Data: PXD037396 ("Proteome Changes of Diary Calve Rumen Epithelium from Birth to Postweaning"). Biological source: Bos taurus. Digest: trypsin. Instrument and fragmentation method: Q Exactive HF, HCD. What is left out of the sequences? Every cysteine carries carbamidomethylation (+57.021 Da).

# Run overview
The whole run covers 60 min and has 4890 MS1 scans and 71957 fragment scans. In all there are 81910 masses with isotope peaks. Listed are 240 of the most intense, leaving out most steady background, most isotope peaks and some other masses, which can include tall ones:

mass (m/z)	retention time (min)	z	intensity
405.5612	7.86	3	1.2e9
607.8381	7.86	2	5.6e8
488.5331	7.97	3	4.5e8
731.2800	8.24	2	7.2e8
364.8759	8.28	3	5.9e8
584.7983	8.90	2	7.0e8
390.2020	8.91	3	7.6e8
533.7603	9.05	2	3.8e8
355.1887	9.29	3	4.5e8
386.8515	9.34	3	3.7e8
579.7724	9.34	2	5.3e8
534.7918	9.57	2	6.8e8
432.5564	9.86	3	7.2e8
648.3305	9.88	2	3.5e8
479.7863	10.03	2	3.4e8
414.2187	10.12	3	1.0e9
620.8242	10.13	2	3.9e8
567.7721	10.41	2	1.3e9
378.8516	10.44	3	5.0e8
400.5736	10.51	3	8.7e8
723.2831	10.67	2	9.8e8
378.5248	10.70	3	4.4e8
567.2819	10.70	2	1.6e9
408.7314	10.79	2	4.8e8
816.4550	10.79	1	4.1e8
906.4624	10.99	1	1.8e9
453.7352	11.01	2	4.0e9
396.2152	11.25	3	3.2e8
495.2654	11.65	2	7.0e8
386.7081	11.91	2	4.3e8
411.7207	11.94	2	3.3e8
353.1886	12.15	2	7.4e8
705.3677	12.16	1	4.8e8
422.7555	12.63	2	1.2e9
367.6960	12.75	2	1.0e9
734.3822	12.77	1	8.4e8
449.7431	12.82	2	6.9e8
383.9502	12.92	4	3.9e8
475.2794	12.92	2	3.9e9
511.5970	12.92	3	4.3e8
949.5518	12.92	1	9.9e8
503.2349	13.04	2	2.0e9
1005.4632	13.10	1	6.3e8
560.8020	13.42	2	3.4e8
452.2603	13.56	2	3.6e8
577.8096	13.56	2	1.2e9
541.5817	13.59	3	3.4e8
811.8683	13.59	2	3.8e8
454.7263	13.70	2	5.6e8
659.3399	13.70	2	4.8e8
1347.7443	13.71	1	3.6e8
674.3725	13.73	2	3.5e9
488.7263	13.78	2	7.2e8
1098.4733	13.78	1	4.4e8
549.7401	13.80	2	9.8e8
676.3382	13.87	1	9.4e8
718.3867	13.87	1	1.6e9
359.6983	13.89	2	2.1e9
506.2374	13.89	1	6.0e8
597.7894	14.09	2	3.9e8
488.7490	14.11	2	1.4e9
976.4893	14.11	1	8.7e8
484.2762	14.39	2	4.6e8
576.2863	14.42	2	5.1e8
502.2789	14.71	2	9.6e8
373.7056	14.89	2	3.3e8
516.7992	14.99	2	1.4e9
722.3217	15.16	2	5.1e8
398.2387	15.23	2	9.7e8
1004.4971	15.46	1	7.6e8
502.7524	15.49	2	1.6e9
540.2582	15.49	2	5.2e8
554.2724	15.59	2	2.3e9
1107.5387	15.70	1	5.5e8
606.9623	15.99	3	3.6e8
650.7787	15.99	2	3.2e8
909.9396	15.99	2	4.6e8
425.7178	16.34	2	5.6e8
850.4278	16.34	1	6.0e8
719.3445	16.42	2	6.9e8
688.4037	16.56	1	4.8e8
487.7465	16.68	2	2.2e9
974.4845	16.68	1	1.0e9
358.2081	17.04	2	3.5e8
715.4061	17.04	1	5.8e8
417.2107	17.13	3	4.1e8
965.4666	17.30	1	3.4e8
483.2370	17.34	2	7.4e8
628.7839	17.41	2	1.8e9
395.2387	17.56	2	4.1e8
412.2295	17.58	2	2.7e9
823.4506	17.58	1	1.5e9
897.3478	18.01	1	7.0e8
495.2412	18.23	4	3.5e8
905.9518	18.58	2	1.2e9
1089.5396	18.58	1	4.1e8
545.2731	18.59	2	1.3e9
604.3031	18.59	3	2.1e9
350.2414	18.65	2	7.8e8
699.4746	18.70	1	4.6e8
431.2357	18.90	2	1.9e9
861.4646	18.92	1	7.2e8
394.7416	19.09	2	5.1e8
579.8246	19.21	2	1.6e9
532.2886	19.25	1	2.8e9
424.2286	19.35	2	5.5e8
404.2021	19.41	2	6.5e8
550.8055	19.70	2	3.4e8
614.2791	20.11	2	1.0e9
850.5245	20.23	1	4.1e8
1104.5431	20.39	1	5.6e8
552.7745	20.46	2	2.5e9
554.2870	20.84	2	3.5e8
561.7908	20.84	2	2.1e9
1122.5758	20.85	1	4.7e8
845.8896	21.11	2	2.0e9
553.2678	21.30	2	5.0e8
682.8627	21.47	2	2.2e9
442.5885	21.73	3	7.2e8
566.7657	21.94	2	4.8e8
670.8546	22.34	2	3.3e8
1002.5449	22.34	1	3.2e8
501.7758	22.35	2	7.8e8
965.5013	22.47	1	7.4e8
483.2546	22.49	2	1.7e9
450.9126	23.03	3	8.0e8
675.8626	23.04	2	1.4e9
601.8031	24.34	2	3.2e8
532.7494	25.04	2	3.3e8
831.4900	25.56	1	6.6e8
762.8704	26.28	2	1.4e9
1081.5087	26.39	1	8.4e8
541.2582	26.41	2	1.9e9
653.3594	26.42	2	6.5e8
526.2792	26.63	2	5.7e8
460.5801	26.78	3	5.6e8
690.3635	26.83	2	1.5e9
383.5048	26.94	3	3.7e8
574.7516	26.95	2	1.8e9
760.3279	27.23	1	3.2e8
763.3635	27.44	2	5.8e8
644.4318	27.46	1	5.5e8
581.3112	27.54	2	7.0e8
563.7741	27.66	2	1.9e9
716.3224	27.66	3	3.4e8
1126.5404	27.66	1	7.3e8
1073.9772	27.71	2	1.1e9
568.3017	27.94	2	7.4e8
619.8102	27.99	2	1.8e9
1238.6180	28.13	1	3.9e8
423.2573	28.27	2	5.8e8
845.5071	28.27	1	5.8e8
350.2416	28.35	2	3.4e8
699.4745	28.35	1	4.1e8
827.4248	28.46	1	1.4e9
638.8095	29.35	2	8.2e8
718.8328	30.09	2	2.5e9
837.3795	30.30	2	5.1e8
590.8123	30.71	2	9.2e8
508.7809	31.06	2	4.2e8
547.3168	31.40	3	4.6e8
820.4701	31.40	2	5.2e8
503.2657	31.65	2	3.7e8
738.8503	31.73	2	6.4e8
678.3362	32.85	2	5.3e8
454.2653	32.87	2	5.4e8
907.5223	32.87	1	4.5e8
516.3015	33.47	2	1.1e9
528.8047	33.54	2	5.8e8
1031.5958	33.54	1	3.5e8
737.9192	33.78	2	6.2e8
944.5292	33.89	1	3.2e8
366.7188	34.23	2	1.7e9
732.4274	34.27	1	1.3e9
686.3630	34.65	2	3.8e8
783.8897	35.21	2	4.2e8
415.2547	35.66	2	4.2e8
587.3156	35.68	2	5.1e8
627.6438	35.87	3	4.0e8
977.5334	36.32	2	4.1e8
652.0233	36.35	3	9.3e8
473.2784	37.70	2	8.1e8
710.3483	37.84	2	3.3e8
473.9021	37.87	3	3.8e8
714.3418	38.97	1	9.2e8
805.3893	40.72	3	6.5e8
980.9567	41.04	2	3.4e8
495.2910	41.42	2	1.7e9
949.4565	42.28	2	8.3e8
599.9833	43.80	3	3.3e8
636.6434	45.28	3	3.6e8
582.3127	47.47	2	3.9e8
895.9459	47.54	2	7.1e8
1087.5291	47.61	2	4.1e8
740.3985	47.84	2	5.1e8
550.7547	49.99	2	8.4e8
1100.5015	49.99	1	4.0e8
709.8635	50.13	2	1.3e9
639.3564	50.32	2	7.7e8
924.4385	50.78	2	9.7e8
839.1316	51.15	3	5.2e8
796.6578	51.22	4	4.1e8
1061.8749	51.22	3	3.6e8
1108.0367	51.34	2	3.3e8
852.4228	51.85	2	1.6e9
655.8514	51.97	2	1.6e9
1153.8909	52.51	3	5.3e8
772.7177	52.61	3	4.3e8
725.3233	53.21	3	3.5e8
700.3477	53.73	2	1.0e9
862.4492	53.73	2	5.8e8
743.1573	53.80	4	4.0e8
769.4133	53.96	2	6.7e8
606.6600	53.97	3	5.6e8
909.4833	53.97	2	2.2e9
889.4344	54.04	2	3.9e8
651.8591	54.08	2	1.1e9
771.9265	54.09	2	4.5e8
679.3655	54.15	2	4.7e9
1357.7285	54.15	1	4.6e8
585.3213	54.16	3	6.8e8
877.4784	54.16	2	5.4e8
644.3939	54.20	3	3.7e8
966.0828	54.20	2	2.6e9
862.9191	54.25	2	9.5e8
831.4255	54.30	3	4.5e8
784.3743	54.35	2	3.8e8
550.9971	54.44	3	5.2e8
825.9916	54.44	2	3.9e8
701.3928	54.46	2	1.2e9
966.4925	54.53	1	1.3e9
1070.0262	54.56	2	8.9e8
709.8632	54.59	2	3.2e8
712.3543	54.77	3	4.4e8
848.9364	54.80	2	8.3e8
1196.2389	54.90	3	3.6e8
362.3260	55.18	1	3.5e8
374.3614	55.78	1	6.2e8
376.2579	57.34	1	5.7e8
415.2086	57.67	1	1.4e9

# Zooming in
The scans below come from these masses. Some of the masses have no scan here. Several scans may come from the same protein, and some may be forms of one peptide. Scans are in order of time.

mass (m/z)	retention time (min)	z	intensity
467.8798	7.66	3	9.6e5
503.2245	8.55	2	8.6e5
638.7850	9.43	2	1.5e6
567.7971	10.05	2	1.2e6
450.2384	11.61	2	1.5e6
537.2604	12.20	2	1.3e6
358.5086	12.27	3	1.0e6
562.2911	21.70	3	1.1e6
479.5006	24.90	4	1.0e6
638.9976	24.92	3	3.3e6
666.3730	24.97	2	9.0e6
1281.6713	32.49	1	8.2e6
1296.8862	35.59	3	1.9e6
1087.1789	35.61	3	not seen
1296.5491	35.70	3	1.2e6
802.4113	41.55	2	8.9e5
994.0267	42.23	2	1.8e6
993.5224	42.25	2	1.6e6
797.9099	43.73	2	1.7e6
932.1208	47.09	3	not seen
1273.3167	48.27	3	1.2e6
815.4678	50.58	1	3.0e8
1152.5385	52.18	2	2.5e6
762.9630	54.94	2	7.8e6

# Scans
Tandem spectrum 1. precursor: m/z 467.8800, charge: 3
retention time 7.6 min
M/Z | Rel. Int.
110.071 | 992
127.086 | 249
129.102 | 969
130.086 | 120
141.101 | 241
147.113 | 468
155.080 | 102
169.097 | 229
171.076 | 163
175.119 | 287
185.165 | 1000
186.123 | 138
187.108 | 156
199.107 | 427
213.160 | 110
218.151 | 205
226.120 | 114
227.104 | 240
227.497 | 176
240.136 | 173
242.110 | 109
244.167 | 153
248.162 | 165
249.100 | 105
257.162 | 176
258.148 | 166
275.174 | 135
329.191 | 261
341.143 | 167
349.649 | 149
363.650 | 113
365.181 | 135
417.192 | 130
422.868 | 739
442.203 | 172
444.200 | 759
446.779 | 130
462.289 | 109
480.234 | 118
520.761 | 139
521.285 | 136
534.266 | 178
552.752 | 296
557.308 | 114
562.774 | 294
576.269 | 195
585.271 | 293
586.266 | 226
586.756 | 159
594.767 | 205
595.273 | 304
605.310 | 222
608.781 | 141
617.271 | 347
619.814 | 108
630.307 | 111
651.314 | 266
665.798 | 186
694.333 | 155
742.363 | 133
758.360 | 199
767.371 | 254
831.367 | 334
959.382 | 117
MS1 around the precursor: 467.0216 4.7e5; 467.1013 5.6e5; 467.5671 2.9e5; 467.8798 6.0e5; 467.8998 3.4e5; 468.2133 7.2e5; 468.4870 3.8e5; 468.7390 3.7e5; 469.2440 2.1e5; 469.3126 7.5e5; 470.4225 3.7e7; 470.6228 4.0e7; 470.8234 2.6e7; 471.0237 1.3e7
Sequences that fit: {"APENTM[Oxidation]HAMQQK": "98%"}
Source protein: Alpha-actinin-1 (ACTN1, Q3B7N2)
Fragment ions: 110.07 [Imm-H], 129.10 [y_1-18], 444.20 [y_11^3], 147.11 [y_1], 617.27 [y_10^2], 552.75 [y_9^2], 585.27 [y_10-64^2], 141.10 [a_2], 169.10 [b_2], 605.31 [y_5], 665.80 [y_11^2], 534.27 [y_4], 257.16 [y_2-18], 341.14 [int. PEN], 258.15 [y_2-17], 275.17 [y_2], 742.36 [y_6], 130.09 [y_1-17]

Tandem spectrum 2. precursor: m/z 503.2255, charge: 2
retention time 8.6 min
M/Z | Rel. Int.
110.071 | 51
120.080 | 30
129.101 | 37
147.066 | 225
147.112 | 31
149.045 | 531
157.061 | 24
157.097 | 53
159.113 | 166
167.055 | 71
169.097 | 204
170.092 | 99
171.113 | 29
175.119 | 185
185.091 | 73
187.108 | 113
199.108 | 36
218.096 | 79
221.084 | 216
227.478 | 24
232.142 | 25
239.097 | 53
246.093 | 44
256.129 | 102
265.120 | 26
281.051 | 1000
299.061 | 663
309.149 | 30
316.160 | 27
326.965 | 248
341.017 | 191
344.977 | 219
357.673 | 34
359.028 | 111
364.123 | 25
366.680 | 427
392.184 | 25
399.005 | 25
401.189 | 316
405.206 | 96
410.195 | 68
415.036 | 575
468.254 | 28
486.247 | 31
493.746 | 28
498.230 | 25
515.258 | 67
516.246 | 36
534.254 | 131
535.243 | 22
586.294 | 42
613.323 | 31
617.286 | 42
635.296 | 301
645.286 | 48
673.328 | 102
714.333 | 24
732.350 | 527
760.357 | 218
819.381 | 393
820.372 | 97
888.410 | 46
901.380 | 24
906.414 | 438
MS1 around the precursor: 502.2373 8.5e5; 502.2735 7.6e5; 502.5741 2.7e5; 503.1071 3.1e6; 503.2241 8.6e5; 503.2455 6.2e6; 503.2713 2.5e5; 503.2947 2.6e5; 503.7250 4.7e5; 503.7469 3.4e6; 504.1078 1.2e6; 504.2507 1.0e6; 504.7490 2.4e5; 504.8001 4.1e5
Sequences that fit: {"NMSSAGPEGR": "90%"}
Source protein: Plakophilin-2 (PKP2, A4IF71)
Fragment ions: 760.36 [y_8], 175.12 [y_1], 673.33 [y_7], 218.10 [a_2], 515.26 [y_5], 246.09 [b_2], 586.29 [y_6], 232.14 [y_2], 498.23 [y_5-17]

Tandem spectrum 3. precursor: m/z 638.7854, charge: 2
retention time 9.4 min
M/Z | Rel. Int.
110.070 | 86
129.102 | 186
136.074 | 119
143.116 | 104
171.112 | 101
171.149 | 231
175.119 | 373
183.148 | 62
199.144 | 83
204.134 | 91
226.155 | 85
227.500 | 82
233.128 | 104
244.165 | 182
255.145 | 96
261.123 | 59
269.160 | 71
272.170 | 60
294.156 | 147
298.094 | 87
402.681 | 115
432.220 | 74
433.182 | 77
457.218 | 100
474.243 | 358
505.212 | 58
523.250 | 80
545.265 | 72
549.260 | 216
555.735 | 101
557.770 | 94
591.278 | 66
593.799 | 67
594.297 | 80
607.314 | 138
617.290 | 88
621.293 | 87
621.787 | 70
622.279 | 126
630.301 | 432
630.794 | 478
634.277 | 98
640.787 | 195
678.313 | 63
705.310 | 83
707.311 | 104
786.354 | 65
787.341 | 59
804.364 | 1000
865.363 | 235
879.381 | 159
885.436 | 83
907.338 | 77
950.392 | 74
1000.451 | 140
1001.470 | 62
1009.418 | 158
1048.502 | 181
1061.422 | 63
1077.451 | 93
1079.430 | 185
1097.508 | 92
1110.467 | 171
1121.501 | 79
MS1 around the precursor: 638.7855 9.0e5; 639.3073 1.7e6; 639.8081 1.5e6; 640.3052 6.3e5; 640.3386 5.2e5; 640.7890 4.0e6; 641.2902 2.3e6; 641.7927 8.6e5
Sequences that fit: {"VVEDEAAGSEDR": "55%"}
Source protein: Semaphorin-4B (SEMA4B, F1MYZ4), if the peptide is right
Fragment ions: 175.12 [y_1], 171.15 [a_2], 634.28 [y_6], 705.31 [y_7], 199.14 [b_2], 1061.42 [y_10-17]

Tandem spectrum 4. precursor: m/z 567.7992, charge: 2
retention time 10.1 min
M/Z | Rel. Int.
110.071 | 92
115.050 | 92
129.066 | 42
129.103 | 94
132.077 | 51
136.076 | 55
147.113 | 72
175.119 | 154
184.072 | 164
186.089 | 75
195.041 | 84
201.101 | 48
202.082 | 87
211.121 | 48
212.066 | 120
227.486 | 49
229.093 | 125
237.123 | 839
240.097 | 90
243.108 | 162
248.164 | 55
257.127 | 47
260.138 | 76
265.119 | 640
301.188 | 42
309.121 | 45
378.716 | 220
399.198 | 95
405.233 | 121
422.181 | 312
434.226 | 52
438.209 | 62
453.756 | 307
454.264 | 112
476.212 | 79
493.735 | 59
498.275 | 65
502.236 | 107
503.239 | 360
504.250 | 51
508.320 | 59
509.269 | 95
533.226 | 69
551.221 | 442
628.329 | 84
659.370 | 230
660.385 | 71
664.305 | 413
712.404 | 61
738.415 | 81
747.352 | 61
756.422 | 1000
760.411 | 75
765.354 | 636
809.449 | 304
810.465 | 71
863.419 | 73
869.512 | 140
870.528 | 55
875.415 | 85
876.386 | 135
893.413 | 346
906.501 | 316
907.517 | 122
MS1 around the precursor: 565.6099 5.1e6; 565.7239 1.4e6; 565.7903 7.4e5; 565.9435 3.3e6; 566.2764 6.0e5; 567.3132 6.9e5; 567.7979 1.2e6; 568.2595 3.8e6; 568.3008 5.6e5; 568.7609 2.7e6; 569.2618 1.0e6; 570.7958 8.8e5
Sequences that fit: {"NNPPTIVHDK": "99%"}
Source protein: Target of myb1 membrane trafficking protein (TOM1, A0A3Q1MAL1)
Fragment ions: 906.50 [y_8], 453.76 [y_8^2], 809.45 [y_7], 229.09 [b_2], 405.23 [y_7^2], 212.07 [b_2-17], 399.20 [y_3], 129.10 [y_1-18], 110.07 [Imm-H], 147.11 [y_1], 498.28 [y_4], 712.40 [y_6], 201.10 [a_2], 309.12 [b_3-17]
Probably co-isolated: GGQQTLESCR (2+), giving 115.05 [b_2], 175.12 [y_1], 243.11 [b_3], 422.18 [y_3], 551.22 [y_4], 664.31 [y_5], 765.35 [y_6], 893.41 [y_7]

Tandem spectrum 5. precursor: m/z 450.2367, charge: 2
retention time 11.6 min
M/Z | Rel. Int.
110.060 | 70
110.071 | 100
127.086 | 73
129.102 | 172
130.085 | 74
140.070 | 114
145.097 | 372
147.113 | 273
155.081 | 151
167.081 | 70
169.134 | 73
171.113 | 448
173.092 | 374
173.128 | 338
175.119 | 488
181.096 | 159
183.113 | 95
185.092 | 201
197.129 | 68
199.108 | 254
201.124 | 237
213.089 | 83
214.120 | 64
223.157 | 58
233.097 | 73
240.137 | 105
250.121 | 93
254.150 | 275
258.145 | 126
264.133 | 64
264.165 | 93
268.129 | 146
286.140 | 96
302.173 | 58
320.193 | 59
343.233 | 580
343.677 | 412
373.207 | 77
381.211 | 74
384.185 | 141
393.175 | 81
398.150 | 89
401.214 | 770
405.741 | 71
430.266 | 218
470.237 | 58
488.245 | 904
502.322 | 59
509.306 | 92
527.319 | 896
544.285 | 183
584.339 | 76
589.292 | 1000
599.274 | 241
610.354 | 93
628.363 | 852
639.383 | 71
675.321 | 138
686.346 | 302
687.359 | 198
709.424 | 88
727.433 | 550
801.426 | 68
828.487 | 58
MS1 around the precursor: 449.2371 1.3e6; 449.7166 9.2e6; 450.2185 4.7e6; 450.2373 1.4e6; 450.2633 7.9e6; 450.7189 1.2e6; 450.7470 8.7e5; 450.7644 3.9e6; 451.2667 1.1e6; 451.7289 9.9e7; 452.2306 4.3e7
Sequences that fit: {"MEHLIEK": "90%"}
Source protein: Tuftelin (TUFT1, P27628)
Fragment ions: 147.11 [y_1], 129.10 [y_1-18], 258.15 [y_2-18], 110.07 [Imm-H], 398.15 [b_3], 130.09 [y_1-17], 233.10 [a_2], 639.38 [y_5], 320.19 [y_5^2], 502.32 [y_4]

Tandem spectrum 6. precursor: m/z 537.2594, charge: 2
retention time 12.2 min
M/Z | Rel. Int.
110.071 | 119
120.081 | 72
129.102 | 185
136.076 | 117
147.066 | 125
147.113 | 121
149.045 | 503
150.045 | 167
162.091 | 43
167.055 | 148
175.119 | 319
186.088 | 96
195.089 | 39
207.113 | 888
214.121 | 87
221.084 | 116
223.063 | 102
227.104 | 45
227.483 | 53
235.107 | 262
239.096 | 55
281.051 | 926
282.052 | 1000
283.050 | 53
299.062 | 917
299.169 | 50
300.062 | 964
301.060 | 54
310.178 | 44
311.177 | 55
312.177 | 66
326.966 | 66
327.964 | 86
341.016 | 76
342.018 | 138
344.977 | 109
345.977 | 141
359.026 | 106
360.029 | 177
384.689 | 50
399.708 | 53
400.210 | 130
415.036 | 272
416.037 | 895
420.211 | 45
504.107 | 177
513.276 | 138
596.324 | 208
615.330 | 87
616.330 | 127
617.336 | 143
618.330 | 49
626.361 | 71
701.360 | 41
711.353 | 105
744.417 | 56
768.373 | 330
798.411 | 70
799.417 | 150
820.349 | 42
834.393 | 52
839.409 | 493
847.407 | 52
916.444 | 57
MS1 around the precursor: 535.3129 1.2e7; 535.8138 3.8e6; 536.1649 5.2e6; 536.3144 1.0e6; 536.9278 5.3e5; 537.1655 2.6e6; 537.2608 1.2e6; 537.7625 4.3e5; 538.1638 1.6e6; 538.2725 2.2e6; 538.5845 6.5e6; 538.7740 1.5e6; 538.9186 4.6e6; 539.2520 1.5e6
Sequences that fit: {"SFAGN[Deamidated]GNLHR": "98%"}
Source protein: Plakophilin-2 (PKP2, A4IF71)
Fragment ions: 207.11 [a_2], 839.41 [y_8], 768.37 [y_7], 175.12 [y_1], 235.11 [b_2], 596.32 [y_5], 110.07 [Imm-H], 711.35 [y_6], 120.08 [Imm-F], 312.18 [y_2], 384.69 [y_7^2], 420.21 [y_8^2]

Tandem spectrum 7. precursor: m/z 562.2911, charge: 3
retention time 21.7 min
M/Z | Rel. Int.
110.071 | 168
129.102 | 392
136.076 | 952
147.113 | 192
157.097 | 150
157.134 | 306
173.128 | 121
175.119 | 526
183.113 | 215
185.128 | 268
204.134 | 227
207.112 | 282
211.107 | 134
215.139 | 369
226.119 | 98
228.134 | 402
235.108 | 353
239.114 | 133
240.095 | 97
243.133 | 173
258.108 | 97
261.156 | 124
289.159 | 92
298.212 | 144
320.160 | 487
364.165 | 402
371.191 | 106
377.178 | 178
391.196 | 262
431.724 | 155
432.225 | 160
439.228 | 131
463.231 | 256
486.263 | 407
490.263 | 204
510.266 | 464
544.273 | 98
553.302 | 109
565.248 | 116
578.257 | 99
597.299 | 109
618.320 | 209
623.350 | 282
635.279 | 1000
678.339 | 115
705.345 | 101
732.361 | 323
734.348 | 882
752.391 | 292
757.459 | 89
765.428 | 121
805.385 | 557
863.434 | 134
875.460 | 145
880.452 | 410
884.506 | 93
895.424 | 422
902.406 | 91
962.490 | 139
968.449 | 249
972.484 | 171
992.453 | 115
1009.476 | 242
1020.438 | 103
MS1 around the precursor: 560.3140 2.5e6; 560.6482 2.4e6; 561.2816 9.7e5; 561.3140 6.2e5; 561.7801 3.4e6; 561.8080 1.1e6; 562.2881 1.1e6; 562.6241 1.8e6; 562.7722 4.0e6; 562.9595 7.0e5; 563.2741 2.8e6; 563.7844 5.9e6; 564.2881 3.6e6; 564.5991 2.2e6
Sequences that fit: {"LTGHLGPVM[Oxidation]CLTVDR": "30%"}
Source protein: Kinesin-like protein KIF21A (KIF21A, A0AAA9S5G5), if the peptide is right
Fragment ions: 175.12 [y_1], 215.14 [b_2], 1009.48 [y_8], 490.26 [y_4], 110.07 [Imm-H], 992.45 [y_8-17]
Probably co-isolated: GVYAVGDVCGK (2+), giving 147.11 [y_1], 157.10 [b_2], 204.13 [y_2], 320.16 [b_3], 364.17 [y_3], 391.20 [b_4], 463.23 [y_4], 578.26 [y_5], 635.28 [y_6], 734.35 [y_7], 805.39 [y_8], 968.45 [y_9]

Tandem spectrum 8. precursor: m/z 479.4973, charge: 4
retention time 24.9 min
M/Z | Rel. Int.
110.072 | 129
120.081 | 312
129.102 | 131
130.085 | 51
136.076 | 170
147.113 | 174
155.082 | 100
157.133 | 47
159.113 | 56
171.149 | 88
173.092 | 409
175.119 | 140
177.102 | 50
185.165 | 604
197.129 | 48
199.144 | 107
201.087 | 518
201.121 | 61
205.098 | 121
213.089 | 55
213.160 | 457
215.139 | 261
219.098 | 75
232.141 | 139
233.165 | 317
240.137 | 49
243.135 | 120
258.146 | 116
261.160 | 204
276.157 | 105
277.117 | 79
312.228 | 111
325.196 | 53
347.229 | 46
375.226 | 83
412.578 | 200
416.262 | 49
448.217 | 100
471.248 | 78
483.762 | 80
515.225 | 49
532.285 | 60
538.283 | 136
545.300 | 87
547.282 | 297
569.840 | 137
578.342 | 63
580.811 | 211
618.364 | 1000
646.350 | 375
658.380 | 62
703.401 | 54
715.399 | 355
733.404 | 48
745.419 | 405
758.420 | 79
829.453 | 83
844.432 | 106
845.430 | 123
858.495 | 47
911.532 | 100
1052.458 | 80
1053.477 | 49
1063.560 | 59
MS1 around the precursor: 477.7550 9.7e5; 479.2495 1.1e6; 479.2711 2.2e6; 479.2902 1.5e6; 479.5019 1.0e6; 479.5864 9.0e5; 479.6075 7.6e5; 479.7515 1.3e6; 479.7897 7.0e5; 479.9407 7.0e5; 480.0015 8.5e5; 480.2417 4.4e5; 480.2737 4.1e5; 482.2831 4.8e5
Sequences that fit: {"VISVDKHPDADSLYVEK": "90%"}
Source protein: Tyrosine--tRNA ligase, cytoplasmic (YARS1, Q29465)
Fragment ions: 185.17 [a_2], 213.16 [b_2], 547.28 [b_15^3], 147.11 [y_1], 136.08 [Imm-Y], 538.28 [y_4], 129.10 [y_1-18], 110.07 [Imm-H], 258.15 [y_2-18], 276.16 [y_2], 375.23 [y_3], 130.09 [y_1-17], 858.50 [b_8-18]

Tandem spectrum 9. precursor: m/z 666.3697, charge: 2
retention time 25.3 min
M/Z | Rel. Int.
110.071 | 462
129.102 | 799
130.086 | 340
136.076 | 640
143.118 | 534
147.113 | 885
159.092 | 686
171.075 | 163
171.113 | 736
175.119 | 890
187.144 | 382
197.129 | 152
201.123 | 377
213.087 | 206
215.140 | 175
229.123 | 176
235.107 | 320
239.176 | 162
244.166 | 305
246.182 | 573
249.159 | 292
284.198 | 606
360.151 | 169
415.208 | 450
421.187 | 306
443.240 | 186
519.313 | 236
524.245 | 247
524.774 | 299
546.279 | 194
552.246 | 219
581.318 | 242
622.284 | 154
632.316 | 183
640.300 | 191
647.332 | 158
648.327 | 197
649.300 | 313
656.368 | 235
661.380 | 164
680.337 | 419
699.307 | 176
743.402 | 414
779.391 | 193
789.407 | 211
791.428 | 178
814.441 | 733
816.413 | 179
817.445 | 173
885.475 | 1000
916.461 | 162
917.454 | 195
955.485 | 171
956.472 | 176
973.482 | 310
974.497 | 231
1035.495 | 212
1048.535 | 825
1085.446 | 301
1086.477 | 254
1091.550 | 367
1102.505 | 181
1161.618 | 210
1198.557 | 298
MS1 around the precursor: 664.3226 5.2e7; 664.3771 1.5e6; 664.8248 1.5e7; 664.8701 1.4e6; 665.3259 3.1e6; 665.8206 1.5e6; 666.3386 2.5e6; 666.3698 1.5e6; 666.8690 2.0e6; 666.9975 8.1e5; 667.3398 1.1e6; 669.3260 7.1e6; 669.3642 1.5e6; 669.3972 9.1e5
Sequences that fit: {"GLLYAASHSSVVK": "99%"}
Source protein: Semaphorin-4B (SEMA4B, F1MYZ4)
Fragment ions: 885.48 [y_9], 147.11 [y_1], 1048.54 [y_10], 129.10 [y_1-18], 171.11 [b_2], 814.44 [y_8], 136.08 [Imm-Y], 284.20 [b_3], 246.18 [y_2], 143.12 [a_2], 110.07 [Imm-H], 743.40 [y_7], 130.09 [y_1-17], 235.11 [int. YA], 524.77 [y_10^2], 581.32 [y_11^2], 519.31 [y_5], 656.37 [y_6], 1161.62 [y_11], 443.24 [y_9^2]

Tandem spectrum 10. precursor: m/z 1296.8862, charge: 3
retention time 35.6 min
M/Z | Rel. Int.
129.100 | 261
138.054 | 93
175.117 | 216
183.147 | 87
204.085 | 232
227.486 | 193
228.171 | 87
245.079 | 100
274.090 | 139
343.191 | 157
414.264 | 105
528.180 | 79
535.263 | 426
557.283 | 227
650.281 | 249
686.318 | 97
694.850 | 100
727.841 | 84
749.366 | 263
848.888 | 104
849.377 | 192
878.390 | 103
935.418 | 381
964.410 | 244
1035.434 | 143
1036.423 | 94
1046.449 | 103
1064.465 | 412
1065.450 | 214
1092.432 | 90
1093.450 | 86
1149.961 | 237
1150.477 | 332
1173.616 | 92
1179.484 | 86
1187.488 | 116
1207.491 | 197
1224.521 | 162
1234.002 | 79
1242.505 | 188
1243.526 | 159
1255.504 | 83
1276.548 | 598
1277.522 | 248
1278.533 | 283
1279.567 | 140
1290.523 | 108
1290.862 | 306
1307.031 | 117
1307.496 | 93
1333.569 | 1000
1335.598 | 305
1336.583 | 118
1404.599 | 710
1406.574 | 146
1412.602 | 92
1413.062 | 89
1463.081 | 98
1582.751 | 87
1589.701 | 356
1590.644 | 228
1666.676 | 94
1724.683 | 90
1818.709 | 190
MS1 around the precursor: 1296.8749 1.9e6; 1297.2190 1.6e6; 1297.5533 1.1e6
Sequences that fit: {"KVDVDEYDENKFVDEEDGGDGQ[Deamidated]AGPDEGEVDSCLR": "80%", "KVDVDEYDENKFVDEEDGGDGQAGPDEGEVDSCLR via the M+1 peak": "15%"}
Either deamidation, or the instrument picked a heavier isotope.
Source protein: a variant or close relative of Actin-related protein 2/3 complex subunit 5 (ARPC5, Q3SYX9)
Fragment ions, assuming the first: 1333.57 [y_12], 1404.60 [y_13], 1276.55 [y_11], 535.26 [y_4], 1064.47 [y_9], 935.42 [y_8], 1290.86 [prec-18^3], 1335.60 [b_11], 1278.53 [b_23^2], 749.37 [y_6], 650.28 [y_5], 1277.52 [y_24^2], 964.41 [b_8], 1149.96 [b_20^2], 1590.64 [y_15], 557.28 [b_5], 175.12 [y_1], 1207.49 [b_10], 849.38 [b_7], 343.19 [b_3], 1035.43 [b_17^2], 1307.03 [b_24^2], 848.89 [b_14^2], 1046.45 [y_9-18], 878.39 [y_7], 1463.08 [y_27^2], 686.32 [b_6], 1666.68 [y_30^2], 1413.06 [b_26^2], 228.17 [b_2], 1179.48 [y_10], 1093.45 [b_9], 1234.00 [b_22-18^2]

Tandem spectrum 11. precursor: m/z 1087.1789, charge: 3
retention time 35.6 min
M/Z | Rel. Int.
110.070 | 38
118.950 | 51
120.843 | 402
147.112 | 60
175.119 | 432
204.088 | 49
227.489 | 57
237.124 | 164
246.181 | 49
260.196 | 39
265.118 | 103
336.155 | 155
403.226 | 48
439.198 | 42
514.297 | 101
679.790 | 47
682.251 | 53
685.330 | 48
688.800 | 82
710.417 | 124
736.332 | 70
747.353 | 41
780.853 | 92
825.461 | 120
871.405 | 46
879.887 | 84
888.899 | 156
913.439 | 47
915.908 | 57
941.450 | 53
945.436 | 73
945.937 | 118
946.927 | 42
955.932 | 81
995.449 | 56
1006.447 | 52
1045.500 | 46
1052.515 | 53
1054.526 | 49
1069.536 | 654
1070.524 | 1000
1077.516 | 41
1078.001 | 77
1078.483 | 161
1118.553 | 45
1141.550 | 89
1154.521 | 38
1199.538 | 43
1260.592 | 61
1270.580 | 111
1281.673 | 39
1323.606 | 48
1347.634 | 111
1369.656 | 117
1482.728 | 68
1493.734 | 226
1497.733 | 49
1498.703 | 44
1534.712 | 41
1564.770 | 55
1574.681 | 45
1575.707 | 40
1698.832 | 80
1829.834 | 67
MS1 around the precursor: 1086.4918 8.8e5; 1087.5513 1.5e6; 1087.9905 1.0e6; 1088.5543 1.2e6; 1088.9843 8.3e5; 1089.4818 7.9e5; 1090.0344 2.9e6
Sequences that fit: {"TYAMVSSHSTSHSLASELVESNDGHEEIIK via the M+1 peak": "90%"}
Source protein: Tuftelin (TUFT1, P27628)
Fragment ions: 237.12 [a_2], 888.90 [b_17^2], 336.16 [b_3], 825.46 [y_7], 945.94 [b_18^2 M+1], 1369.66 [y_12], 1270.58 [y_11], 265.12 [b_2], 780.85 [b_15^2], 1141.55 [y_10], 879.89 [b_17-18^2], 688.80 [b_13^2], 1698.83 [y_15], 945.44 [b_18^2], 736.33 [b_14-18^2], 1482.73 [y_13], 147.11 [y_1], 1054.53 [y_9], 1497.73 [y_28^2], 685.33 [y_12^2], 679.79 [b_13-18^2], 1045.50 [y_19-17^2], 439.20 [b_8^2], 260.20 [y_2], 110.07 [Imm-H]

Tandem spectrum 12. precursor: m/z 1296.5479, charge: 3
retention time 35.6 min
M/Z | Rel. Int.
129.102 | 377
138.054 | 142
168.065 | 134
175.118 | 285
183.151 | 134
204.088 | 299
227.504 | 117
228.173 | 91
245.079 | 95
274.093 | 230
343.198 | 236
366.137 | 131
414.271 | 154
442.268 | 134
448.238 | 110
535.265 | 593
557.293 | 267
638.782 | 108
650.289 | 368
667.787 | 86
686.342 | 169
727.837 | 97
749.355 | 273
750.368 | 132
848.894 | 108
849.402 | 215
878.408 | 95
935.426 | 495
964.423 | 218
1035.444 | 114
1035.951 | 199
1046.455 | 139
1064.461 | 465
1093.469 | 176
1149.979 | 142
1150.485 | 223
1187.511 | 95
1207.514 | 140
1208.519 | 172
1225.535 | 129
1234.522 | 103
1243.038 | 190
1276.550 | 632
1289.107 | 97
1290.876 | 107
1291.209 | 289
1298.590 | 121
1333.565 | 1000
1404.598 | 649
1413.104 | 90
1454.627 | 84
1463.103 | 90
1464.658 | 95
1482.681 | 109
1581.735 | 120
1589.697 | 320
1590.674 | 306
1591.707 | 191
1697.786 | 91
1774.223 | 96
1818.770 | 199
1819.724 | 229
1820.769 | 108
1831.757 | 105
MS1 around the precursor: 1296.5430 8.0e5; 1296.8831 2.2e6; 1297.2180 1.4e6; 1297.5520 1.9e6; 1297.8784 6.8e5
Sequences that fit: {"KVDVDEYDENKFVDEEDGGDGQAGPDEGEVDSCLR": "99%"}
Source protein: a variant or close relative of Actin-related protein 2/3 complex subunit 5 (ARPC5, Q3SYX9)
Fragment ions: 1333.57 [y_12], 1404.60 [y_13], 1276.55 [y_11], 535.27 [y_4], 935.43 [y_8], 1064.46 [y_9], 650.29 [y_5], 1589.70 [y_15], 1291.21 [prec-17^3 M+1], 175.12 [y_1], 749.36 [y_6], 557.29 [b_5], 343.20 [b_3], 1150.49 [b_20^2 M+1], 964.42 [b_8], 849.40 [b_7], 1818.77 [y_18], 1035.95 [b_17^2 M+1], 1093.47 [b_9], 1208.52 [b_10 M+1], 686.34 [b_6], 414.27 [a_4], 1149.98 [b_20^2], 1207.51 [b_10], 1046.46 [y_9-18], 442.27 [b_4], 1581.74 [b_13], 1035.44 [b_17^2], 448.24 [y_3], 1482.68 [b_12], 848.89 [b_14^2], 638.78 [y_11^2], 1290.88 [prec-17^3], 245.08 [int. DE], 878.41 [y_7], 1464.66 [b_12-18], 228.17 [b_2]

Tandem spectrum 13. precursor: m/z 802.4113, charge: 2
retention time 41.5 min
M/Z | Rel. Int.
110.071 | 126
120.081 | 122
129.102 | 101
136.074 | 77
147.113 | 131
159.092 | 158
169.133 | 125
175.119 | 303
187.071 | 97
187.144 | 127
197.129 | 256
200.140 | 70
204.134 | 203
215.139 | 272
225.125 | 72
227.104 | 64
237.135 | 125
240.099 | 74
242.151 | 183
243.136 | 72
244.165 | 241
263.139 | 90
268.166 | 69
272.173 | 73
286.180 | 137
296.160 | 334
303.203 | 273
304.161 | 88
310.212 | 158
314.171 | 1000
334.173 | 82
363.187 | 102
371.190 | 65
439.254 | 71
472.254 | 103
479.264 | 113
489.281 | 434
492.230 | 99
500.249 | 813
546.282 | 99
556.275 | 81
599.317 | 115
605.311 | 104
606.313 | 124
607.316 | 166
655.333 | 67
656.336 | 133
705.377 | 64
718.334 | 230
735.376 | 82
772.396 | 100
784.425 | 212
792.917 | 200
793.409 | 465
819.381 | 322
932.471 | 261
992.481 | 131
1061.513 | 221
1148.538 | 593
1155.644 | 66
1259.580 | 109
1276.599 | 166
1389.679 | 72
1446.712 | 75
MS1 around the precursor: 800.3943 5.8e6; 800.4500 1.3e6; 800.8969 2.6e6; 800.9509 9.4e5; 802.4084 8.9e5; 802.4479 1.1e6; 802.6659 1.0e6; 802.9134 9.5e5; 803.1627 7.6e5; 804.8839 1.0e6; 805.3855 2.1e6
Sequences that fit: {"LTLQSELTGDELER": "99%"}
Source protein: Tuftelin (TUFT1, P27628)
Fragment ions: 1148.54 [y_10], 793.41 [prec-18^2], 819.38 [y_7], 175.12 [y_1], 215.14 [b_2], 932.47 [y_8], 197.13 [b_2-18], 718.33 [y_6], 1061.51 [y_9], 1276.60 [y_11], 310.21 [b_3-18], 187.14 [a_2], 1259.58 [y_11-17], 546.28 [y_4], 304.16 [y_2], 1389.68 [y_12], 439.25 [b_4-17], 655.33 [b_6-17]

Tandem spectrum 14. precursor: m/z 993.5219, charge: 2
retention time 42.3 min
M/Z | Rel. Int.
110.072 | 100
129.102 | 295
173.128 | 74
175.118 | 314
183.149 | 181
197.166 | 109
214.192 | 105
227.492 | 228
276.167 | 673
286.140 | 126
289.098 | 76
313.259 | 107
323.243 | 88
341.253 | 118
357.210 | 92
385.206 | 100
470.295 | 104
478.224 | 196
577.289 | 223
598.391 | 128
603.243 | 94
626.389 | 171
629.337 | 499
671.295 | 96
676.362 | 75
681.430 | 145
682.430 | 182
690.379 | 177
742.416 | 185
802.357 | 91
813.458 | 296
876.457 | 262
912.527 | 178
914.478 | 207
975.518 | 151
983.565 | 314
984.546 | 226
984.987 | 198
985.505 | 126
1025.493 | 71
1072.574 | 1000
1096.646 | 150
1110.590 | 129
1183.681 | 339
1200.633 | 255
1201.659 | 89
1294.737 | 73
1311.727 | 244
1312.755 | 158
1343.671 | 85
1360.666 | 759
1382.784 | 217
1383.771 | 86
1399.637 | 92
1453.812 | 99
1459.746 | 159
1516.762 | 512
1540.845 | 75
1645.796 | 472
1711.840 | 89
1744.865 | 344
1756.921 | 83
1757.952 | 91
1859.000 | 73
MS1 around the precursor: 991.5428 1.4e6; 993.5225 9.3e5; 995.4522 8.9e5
Sequences that fit: {"KIVEGVCQPVWLVSDTR": "99%"}
Source protein: Phosphomevalonate kinase (PMVK, Q2KIU2)
Fragment ions: 1072.57 [y_9], 1360.67 [y_11], 276.17 [y_2], 1516.76 [y_13], 1645.80 [y_14], 1744.87 [y_15], 175.12 [y_1], 876.46 [y_7], 1200.63 [y_10], 577.29 [y_5], 914.48 [b_8], 478.22 [y_4], 690.38 [y_6], 626.39 [b_6], 1459.75 [y_12], 975.52 [y_8], 1110.59 [b_10], 598.39 [a_6], 286.14 [int. VEG], 341.25 [b_3], 313.26 [a_3], 214.19 [a_2], 470.30 [b_4], 385.21 [int. VEGV], 323.24 [b_3-18], 289.10 [int. CQ]

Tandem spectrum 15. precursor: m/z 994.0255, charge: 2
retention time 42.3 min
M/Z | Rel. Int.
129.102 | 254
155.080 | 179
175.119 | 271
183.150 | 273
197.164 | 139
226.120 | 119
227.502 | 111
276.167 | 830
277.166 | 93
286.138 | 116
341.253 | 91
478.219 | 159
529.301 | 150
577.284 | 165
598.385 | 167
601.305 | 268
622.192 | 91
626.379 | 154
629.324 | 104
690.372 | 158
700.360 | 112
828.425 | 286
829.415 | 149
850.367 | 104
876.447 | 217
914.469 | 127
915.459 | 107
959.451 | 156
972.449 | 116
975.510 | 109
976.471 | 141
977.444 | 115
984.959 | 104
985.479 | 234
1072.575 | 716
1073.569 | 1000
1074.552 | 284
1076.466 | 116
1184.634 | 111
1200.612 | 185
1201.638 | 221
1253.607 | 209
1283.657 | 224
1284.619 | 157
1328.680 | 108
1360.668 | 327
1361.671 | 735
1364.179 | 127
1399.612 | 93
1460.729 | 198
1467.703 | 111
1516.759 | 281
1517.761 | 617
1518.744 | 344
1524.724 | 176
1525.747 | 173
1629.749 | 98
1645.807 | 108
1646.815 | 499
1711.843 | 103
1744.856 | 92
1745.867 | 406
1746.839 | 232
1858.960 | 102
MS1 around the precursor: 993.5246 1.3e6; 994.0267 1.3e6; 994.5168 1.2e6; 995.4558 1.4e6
Sequences that fit: {"KIVEGVCQPVWLVSDTR via the M+1 peak": "70%", "KIVEGVCQ[Deamidated]PVWLVSDTR": "20%"}
Either deamidation, or the instrument picked a heavier isotope.
Source protein: Phosphomevalonate kinase (PMVK, Q2KIU2)
Fragment ions, assuming the first: 276.17 [y_2], 1361.67 [y_11 M+1], 1072.58 [y_9], 1517.76 [y_13 M+1], 1646.82 [y_14 M+1], 1745.87 [y_15 M+1], 1360.67 [y_11], 1516.76 [y_13], 175.12 [y_1], 876.45 [y_7], 1200.61 [y_10], 598.39 [a_6], 577.28 [y_5], 478.22 [y_4], 690.37 [y_6], 626.38 [b_6], 914.47 [b_8], 286.14 [int. VEG], 975.51 [y_8], 1645.81 [y_14], 1744.86 [y_15], 341.25 [b_3]

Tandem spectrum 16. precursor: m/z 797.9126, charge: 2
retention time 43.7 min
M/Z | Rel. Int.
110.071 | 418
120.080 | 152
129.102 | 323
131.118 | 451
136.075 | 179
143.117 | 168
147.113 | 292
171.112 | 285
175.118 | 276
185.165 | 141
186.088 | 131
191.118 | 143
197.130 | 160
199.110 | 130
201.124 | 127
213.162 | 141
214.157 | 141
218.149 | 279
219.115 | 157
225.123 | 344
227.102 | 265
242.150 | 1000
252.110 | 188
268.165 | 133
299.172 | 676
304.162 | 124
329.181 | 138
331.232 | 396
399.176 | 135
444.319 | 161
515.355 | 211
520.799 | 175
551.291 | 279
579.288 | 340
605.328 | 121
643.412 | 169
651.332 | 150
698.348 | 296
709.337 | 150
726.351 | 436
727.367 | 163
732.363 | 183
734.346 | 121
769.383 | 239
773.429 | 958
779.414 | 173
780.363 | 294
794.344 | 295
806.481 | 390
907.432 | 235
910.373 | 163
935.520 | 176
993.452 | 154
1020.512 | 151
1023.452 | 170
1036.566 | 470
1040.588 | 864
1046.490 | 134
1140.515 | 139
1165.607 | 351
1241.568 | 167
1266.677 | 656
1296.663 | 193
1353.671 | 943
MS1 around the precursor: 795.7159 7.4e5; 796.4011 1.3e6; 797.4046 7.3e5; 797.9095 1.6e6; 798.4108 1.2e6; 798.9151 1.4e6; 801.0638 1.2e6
Sequences that fit: {"LQGMETEYQAILAK": "99%"}
Source protein: Tuftelin (TUFT1, P27628)
Fragment ions: 242.15 [b_2], 1353.67 [y_12], 299.17 [b_3], 1036.57 [y_9], 331.23 [y_3], 806.48 [y_7], 1165.61 [y_10], 225.12 [b_2-17], 129.10 [y_1-18], 147.11 [y_1], 218.15 [y_2], 515.36 [y_5], 1296.66 [y_11], 732.36 [y_13-18^2], 136.08 [Imm-Y], 935.52 [y_8], 643.41 [y_6], 444.32 [y_4], 214.16 [a_2], 201.12 [y_2-17]

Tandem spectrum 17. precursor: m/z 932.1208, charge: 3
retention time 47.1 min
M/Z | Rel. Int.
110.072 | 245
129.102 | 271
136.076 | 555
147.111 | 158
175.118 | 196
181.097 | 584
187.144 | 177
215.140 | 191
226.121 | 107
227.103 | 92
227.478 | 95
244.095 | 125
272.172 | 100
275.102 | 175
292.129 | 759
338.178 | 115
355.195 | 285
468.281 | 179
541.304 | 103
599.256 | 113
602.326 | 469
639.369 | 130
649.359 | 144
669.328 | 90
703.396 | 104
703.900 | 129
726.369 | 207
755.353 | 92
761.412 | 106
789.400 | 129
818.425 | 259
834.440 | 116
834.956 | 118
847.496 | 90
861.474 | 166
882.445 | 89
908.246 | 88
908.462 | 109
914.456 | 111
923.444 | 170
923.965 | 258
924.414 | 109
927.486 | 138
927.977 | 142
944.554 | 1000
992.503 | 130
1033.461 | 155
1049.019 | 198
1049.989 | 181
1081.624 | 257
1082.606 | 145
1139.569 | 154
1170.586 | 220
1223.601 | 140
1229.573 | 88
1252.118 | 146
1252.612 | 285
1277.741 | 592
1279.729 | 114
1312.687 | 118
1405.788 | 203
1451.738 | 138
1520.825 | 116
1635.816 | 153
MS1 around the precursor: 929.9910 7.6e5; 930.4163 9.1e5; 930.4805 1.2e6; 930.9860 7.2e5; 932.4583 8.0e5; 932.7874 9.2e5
Sequences that fit: {"YQYGSVNEADFDGAPVHPVVLTYPR": "99%"}
Source protein: Plakophilin-2 (PKP2, A4IF71)
Fragment ions: 944.55 [y_8], 292.13 [b_2], 1277.74 [y_11], 136.08 [Imm-Y], 1252.61 [y_23^2 M+1], 1081.62 [y_9], 110.07 [Imm-H], 1170.59 [y_22^2], 1405.79 [y_13], 1049.02 [y_19^2], 175.12 [y_1], 215.14 [int. LT], 187.14 [int. LT-28], 275.10 [b_2-17], 1252.12 [y_23^2], 649.36 [y_5], 927.49 [y_17^2], 639.37 [y_11^2], 703.90 [y_13^2 M+1], 244.10 [int. NE], 834.44 [y_15^2], 1520.83 [y_14], 599.26 [b_5], 703.40 [y_13^2], 541.30 [y_9^2], 272.17 [y_2], 847.50 [y_7]

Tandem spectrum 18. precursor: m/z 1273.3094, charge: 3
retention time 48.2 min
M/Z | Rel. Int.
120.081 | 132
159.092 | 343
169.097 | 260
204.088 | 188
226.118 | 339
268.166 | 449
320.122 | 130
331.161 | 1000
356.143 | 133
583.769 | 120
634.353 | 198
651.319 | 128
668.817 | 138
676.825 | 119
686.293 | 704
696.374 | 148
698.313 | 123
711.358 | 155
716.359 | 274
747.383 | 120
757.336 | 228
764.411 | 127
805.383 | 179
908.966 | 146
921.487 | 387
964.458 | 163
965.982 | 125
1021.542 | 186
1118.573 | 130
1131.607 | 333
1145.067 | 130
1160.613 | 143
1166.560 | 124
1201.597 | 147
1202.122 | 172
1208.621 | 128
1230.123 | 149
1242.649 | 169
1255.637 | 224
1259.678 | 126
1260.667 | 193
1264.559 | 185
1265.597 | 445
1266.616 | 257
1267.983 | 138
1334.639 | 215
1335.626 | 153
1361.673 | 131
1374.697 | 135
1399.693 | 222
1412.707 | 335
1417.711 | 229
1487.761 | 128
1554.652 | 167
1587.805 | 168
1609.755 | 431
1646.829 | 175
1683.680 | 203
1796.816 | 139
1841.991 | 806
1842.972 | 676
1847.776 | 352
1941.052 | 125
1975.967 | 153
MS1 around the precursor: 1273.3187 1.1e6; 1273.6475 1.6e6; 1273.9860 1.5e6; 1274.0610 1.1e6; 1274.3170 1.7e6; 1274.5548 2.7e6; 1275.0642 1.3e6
Sequences that fit: {"INNAHTIGCNAVSWAPAVVPGSLIDQPSGQKPNYIK via the M+1 peak": "90%"}
Source protein: Protein SEC13 homolog (SEC13, Q3ZCC9)
Fragment ions: 1841.99 [y_17], 268.17 [int. PAV], 1265.60 [b_12], 1609.76 [b_15], 921.49 [y_17^2], 159.09 [Imm-W], 1131.61 [y_10], 1334.64 [b_13-18], 634.35 [y_5], 805.38 [b_15^2], 1242.65 [y_11-17], 1975.97 [b_19], 1335.63 [b_13-17], 1374.70 [y_12], 1487.76 [y_13], 651.32 [b_6], 764.41 [b_7], 1259.68 [y_11], 1941.05 [y_18], 1166.56 [b_11], 583.77 [b_11^2], 747.38 [b_7-17], 676.83 [b_13^2]

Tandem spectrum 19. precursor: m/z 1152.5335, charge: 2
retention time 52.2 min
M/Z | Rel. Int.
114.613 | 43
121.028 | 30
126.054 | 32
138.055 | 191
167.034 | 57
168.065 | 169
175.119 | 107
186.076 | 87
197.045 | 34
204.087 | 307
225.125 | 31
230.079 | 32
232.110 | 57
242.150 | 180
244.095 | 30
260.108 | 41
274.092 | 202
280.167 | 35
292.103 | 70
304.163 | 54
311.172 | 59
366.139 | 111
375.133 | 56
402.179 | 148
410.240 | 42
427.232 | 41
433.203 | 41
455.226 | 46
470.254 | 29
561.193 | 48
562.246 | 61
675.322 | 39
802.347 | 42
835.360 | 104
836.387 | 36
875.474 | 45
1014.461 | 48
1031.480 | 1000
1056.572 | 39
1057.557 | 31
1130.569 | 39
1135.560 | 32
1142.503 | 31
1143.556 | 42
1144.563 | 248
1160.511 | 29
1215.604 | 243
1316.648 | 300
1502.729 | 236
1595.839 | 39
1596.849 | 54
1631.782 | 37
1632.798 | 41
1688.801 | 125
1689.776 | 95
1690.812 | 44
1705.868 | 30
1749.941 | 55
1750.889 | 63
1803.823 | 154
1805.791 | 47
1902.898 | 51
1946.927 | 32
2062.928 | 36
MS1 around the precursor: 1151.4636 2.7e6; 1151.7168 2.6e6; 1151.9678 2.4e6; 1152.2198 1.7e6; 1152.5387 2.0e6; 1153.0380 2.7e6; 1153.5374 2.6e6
Sequences that fit: {"IQCVDGEWTALPVCIEEER": "99%"}
Source protein: Complement factor H (CFH, Q28085)
Fragment ions: 1031.48 [y_8], 1316.65 [y_11], 1144.56 [y_9], 1215.60 [y_10], 1502.73 [y_12], 242.15 [b_2], 1803.82 [y_15], 402.18 [b_3], 1688.80 [y_14], 175.12 [y_1], 835.36 [y_6], 562.25 [y_4], 232.11 [int. CV-28], 375.13 [int. CVD], 304.16 [y_2], 1902.90 [y_16], 1014.46 [y_8-17], 802.35 [b_7], 260.11 [int. CV], 433.20 [y_3], 1632.80 [y_13 M+1], 675.32 [y_5], 1631.78 [y_13], 2062.93 [y_17], 836.39 [y_14-17^2], 1142.50 [b_10-18], 225.13 [b_2-17], 1160.51 [b_10]

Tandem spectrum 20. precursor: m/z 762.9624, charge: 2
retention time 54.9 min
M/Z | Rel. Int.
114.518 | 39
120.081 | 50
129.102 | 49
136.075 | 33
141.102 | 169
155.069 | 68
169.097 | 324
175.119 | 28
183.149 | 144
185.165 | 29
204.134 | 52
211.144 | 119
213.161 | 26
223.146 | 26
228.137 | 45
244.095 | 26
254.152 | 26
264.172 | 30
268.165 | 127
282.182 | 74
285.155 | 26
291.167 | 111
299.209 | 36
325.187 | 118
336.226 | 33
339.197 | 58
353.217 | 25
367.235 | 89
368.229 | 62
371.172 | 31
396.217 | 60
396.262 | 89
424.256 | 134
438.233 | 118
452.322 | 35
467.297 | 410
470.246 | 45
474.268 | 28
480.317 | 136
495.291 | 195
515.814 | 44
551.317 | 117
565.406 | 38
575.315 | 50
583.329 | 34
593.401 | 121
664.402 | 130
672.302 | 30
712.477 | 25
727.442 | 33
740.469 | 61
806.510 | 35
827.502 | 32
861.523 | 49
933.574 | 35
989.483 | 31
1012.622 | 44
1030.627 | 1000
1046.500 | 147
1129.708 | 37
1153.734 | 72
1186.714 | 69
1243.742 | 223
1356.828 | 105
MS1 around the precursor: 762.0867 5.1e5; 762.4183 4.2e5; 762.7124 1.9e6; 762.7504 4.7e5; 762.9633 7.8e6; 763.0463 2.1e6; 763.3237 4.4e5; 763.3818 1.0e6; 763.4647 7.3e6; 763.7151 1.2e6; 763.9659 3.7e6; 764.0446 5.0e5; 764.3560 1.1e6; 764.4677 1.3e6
Sequences that fit: {"APLGGVPGLVLLFSGK": "99%"}
Source protein: Phosphomevalonate kinase (PMVK, Q2KIU2)
Fragment ions: 1030.63 [y_10], 467.30 [y_9^2], 169.10 [b_2], 1243.74 [y_13], 495.29 [b_6], 141.10 [a_2], 183.15 [int. PL-28], 480.32 [int. PGLVL], 424.26 [int. PLGGV], 664.40 [y_6], 268.17 [int. PLG], 593.40 [int. PGLVLL], 211.14 [int. PL], 438.23 [y_4], 325.19 [int. PLGG], 551.32 [y_5], 291.17 [y_3], 1356.83 [y_14], 367.24 [int. VPGL], 282.18 [b_3], 1186.71 [y_12], 368.23 [a_5], 396.22 [b_5], 339.20 [b_4], 204.13 [y_2], 120.08 [Imm-F], 861.52 [b_10], 129.10 [y_1-18], 1012.62 [y_10-18], 515.81 [y_10^2], 1129.71 [y_11], 933.57 [y_9], 727.44 [y_15^2], 264.17 [b_3-18], 185.17 [int. LV-28], 213.16 [int. LV], 254.15 [int. GVP]

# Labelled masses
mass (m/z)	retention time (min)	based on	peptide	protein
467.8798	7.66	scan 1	APENTM[Oxidation]HAMQQK	ACTN1
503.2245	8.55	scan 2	NMSSAGPEGR	PKP2
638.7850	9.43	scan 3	VVEDEAAGSEDR (uncertain)	SEMA4B, if the peptide is right
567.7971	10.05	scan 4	NNPPTIVHDK	TOM1
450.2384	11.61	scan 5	MEHLIEK	TUFT1
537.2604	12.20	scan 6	SFAGN[Deamidated]GNLHR	PKP2
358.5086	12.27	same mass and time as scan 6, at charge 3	SFAGN[Deamidated]GNLHR	PKP2
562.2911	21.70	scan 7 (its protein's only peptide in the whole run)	LTGHLGPVM[Oxidation]CLTVDR (only a guess)	KIF21A, if the peptide is right (rests on one peptide)
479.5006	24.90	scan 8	VISVDKHPDADSLYVEK	YARS1
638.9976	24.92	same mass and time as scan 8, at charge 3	VISVDKHPDADSLYVEK	YARS1
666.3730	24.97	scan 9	GLLYAASHSSVVK	SEMA4B
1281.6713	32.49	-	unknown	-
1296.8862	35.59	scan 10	KVDVDEYDENKFVDEEDGGDGQ[Deamidated]AGPDEGEVDSCLR (uncertain)	a variant or close relative of ARPC5
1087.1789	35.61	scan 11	TYAMVSSHSTSHSLASELVESNDGHEEIIK via the M+1 peak	TUFT1
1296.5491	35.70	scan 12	KVDVDEYDENKFVDEEDGGDGQAGPDEGEVDSCLR	a variant or close relative of ARPC5
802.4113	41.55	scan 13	LTLQSELTGDELER	TUFT1
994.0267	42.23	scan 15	KIVEGVCQPVWLVSDTR via the M+1 peak (uncertain)	PMVK
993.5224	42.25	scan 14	KIVEGVCQPVWLVSDTR	PMVK
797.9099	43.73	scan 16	LQGMETEYQAILAK	TUFT1
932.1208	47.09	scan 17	YQYGSVNEADFDGAPVHPVVLTYPR	PKP2
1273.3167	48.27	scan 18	INNAHTIGCNAVSWAPAVVPGSLIDQPSGQKPNYIK via the M+1 peak	SEC13
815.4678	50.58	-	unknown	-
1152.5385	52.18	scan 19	IQCVDGEWTALPVCIEEER	CFH
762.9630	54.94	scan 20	APLGGVPGLVLLFSGK	PMVK

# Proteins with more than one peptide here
- Scans 2, 6 and 17: 3 peptides of Plakophilin-2 (PKP2, A4IF71). These scans cover residues 67-76, 218-242 and 511-520 of its 828 residues.
- Scans 5, 11, 13 and 16: 4 peptides of Tuftelin (TUFT1, P27628). These scans cover residues 28-41, 50-79, 236-249 and 344-350 of its 390 residues.
- Scans 14, 15 and 20: 2 peptides of Phosphomevalonate kinase (PMVK, Q2KIU2). These scans cover residues 2-17 and 94-110 of its 192 residues.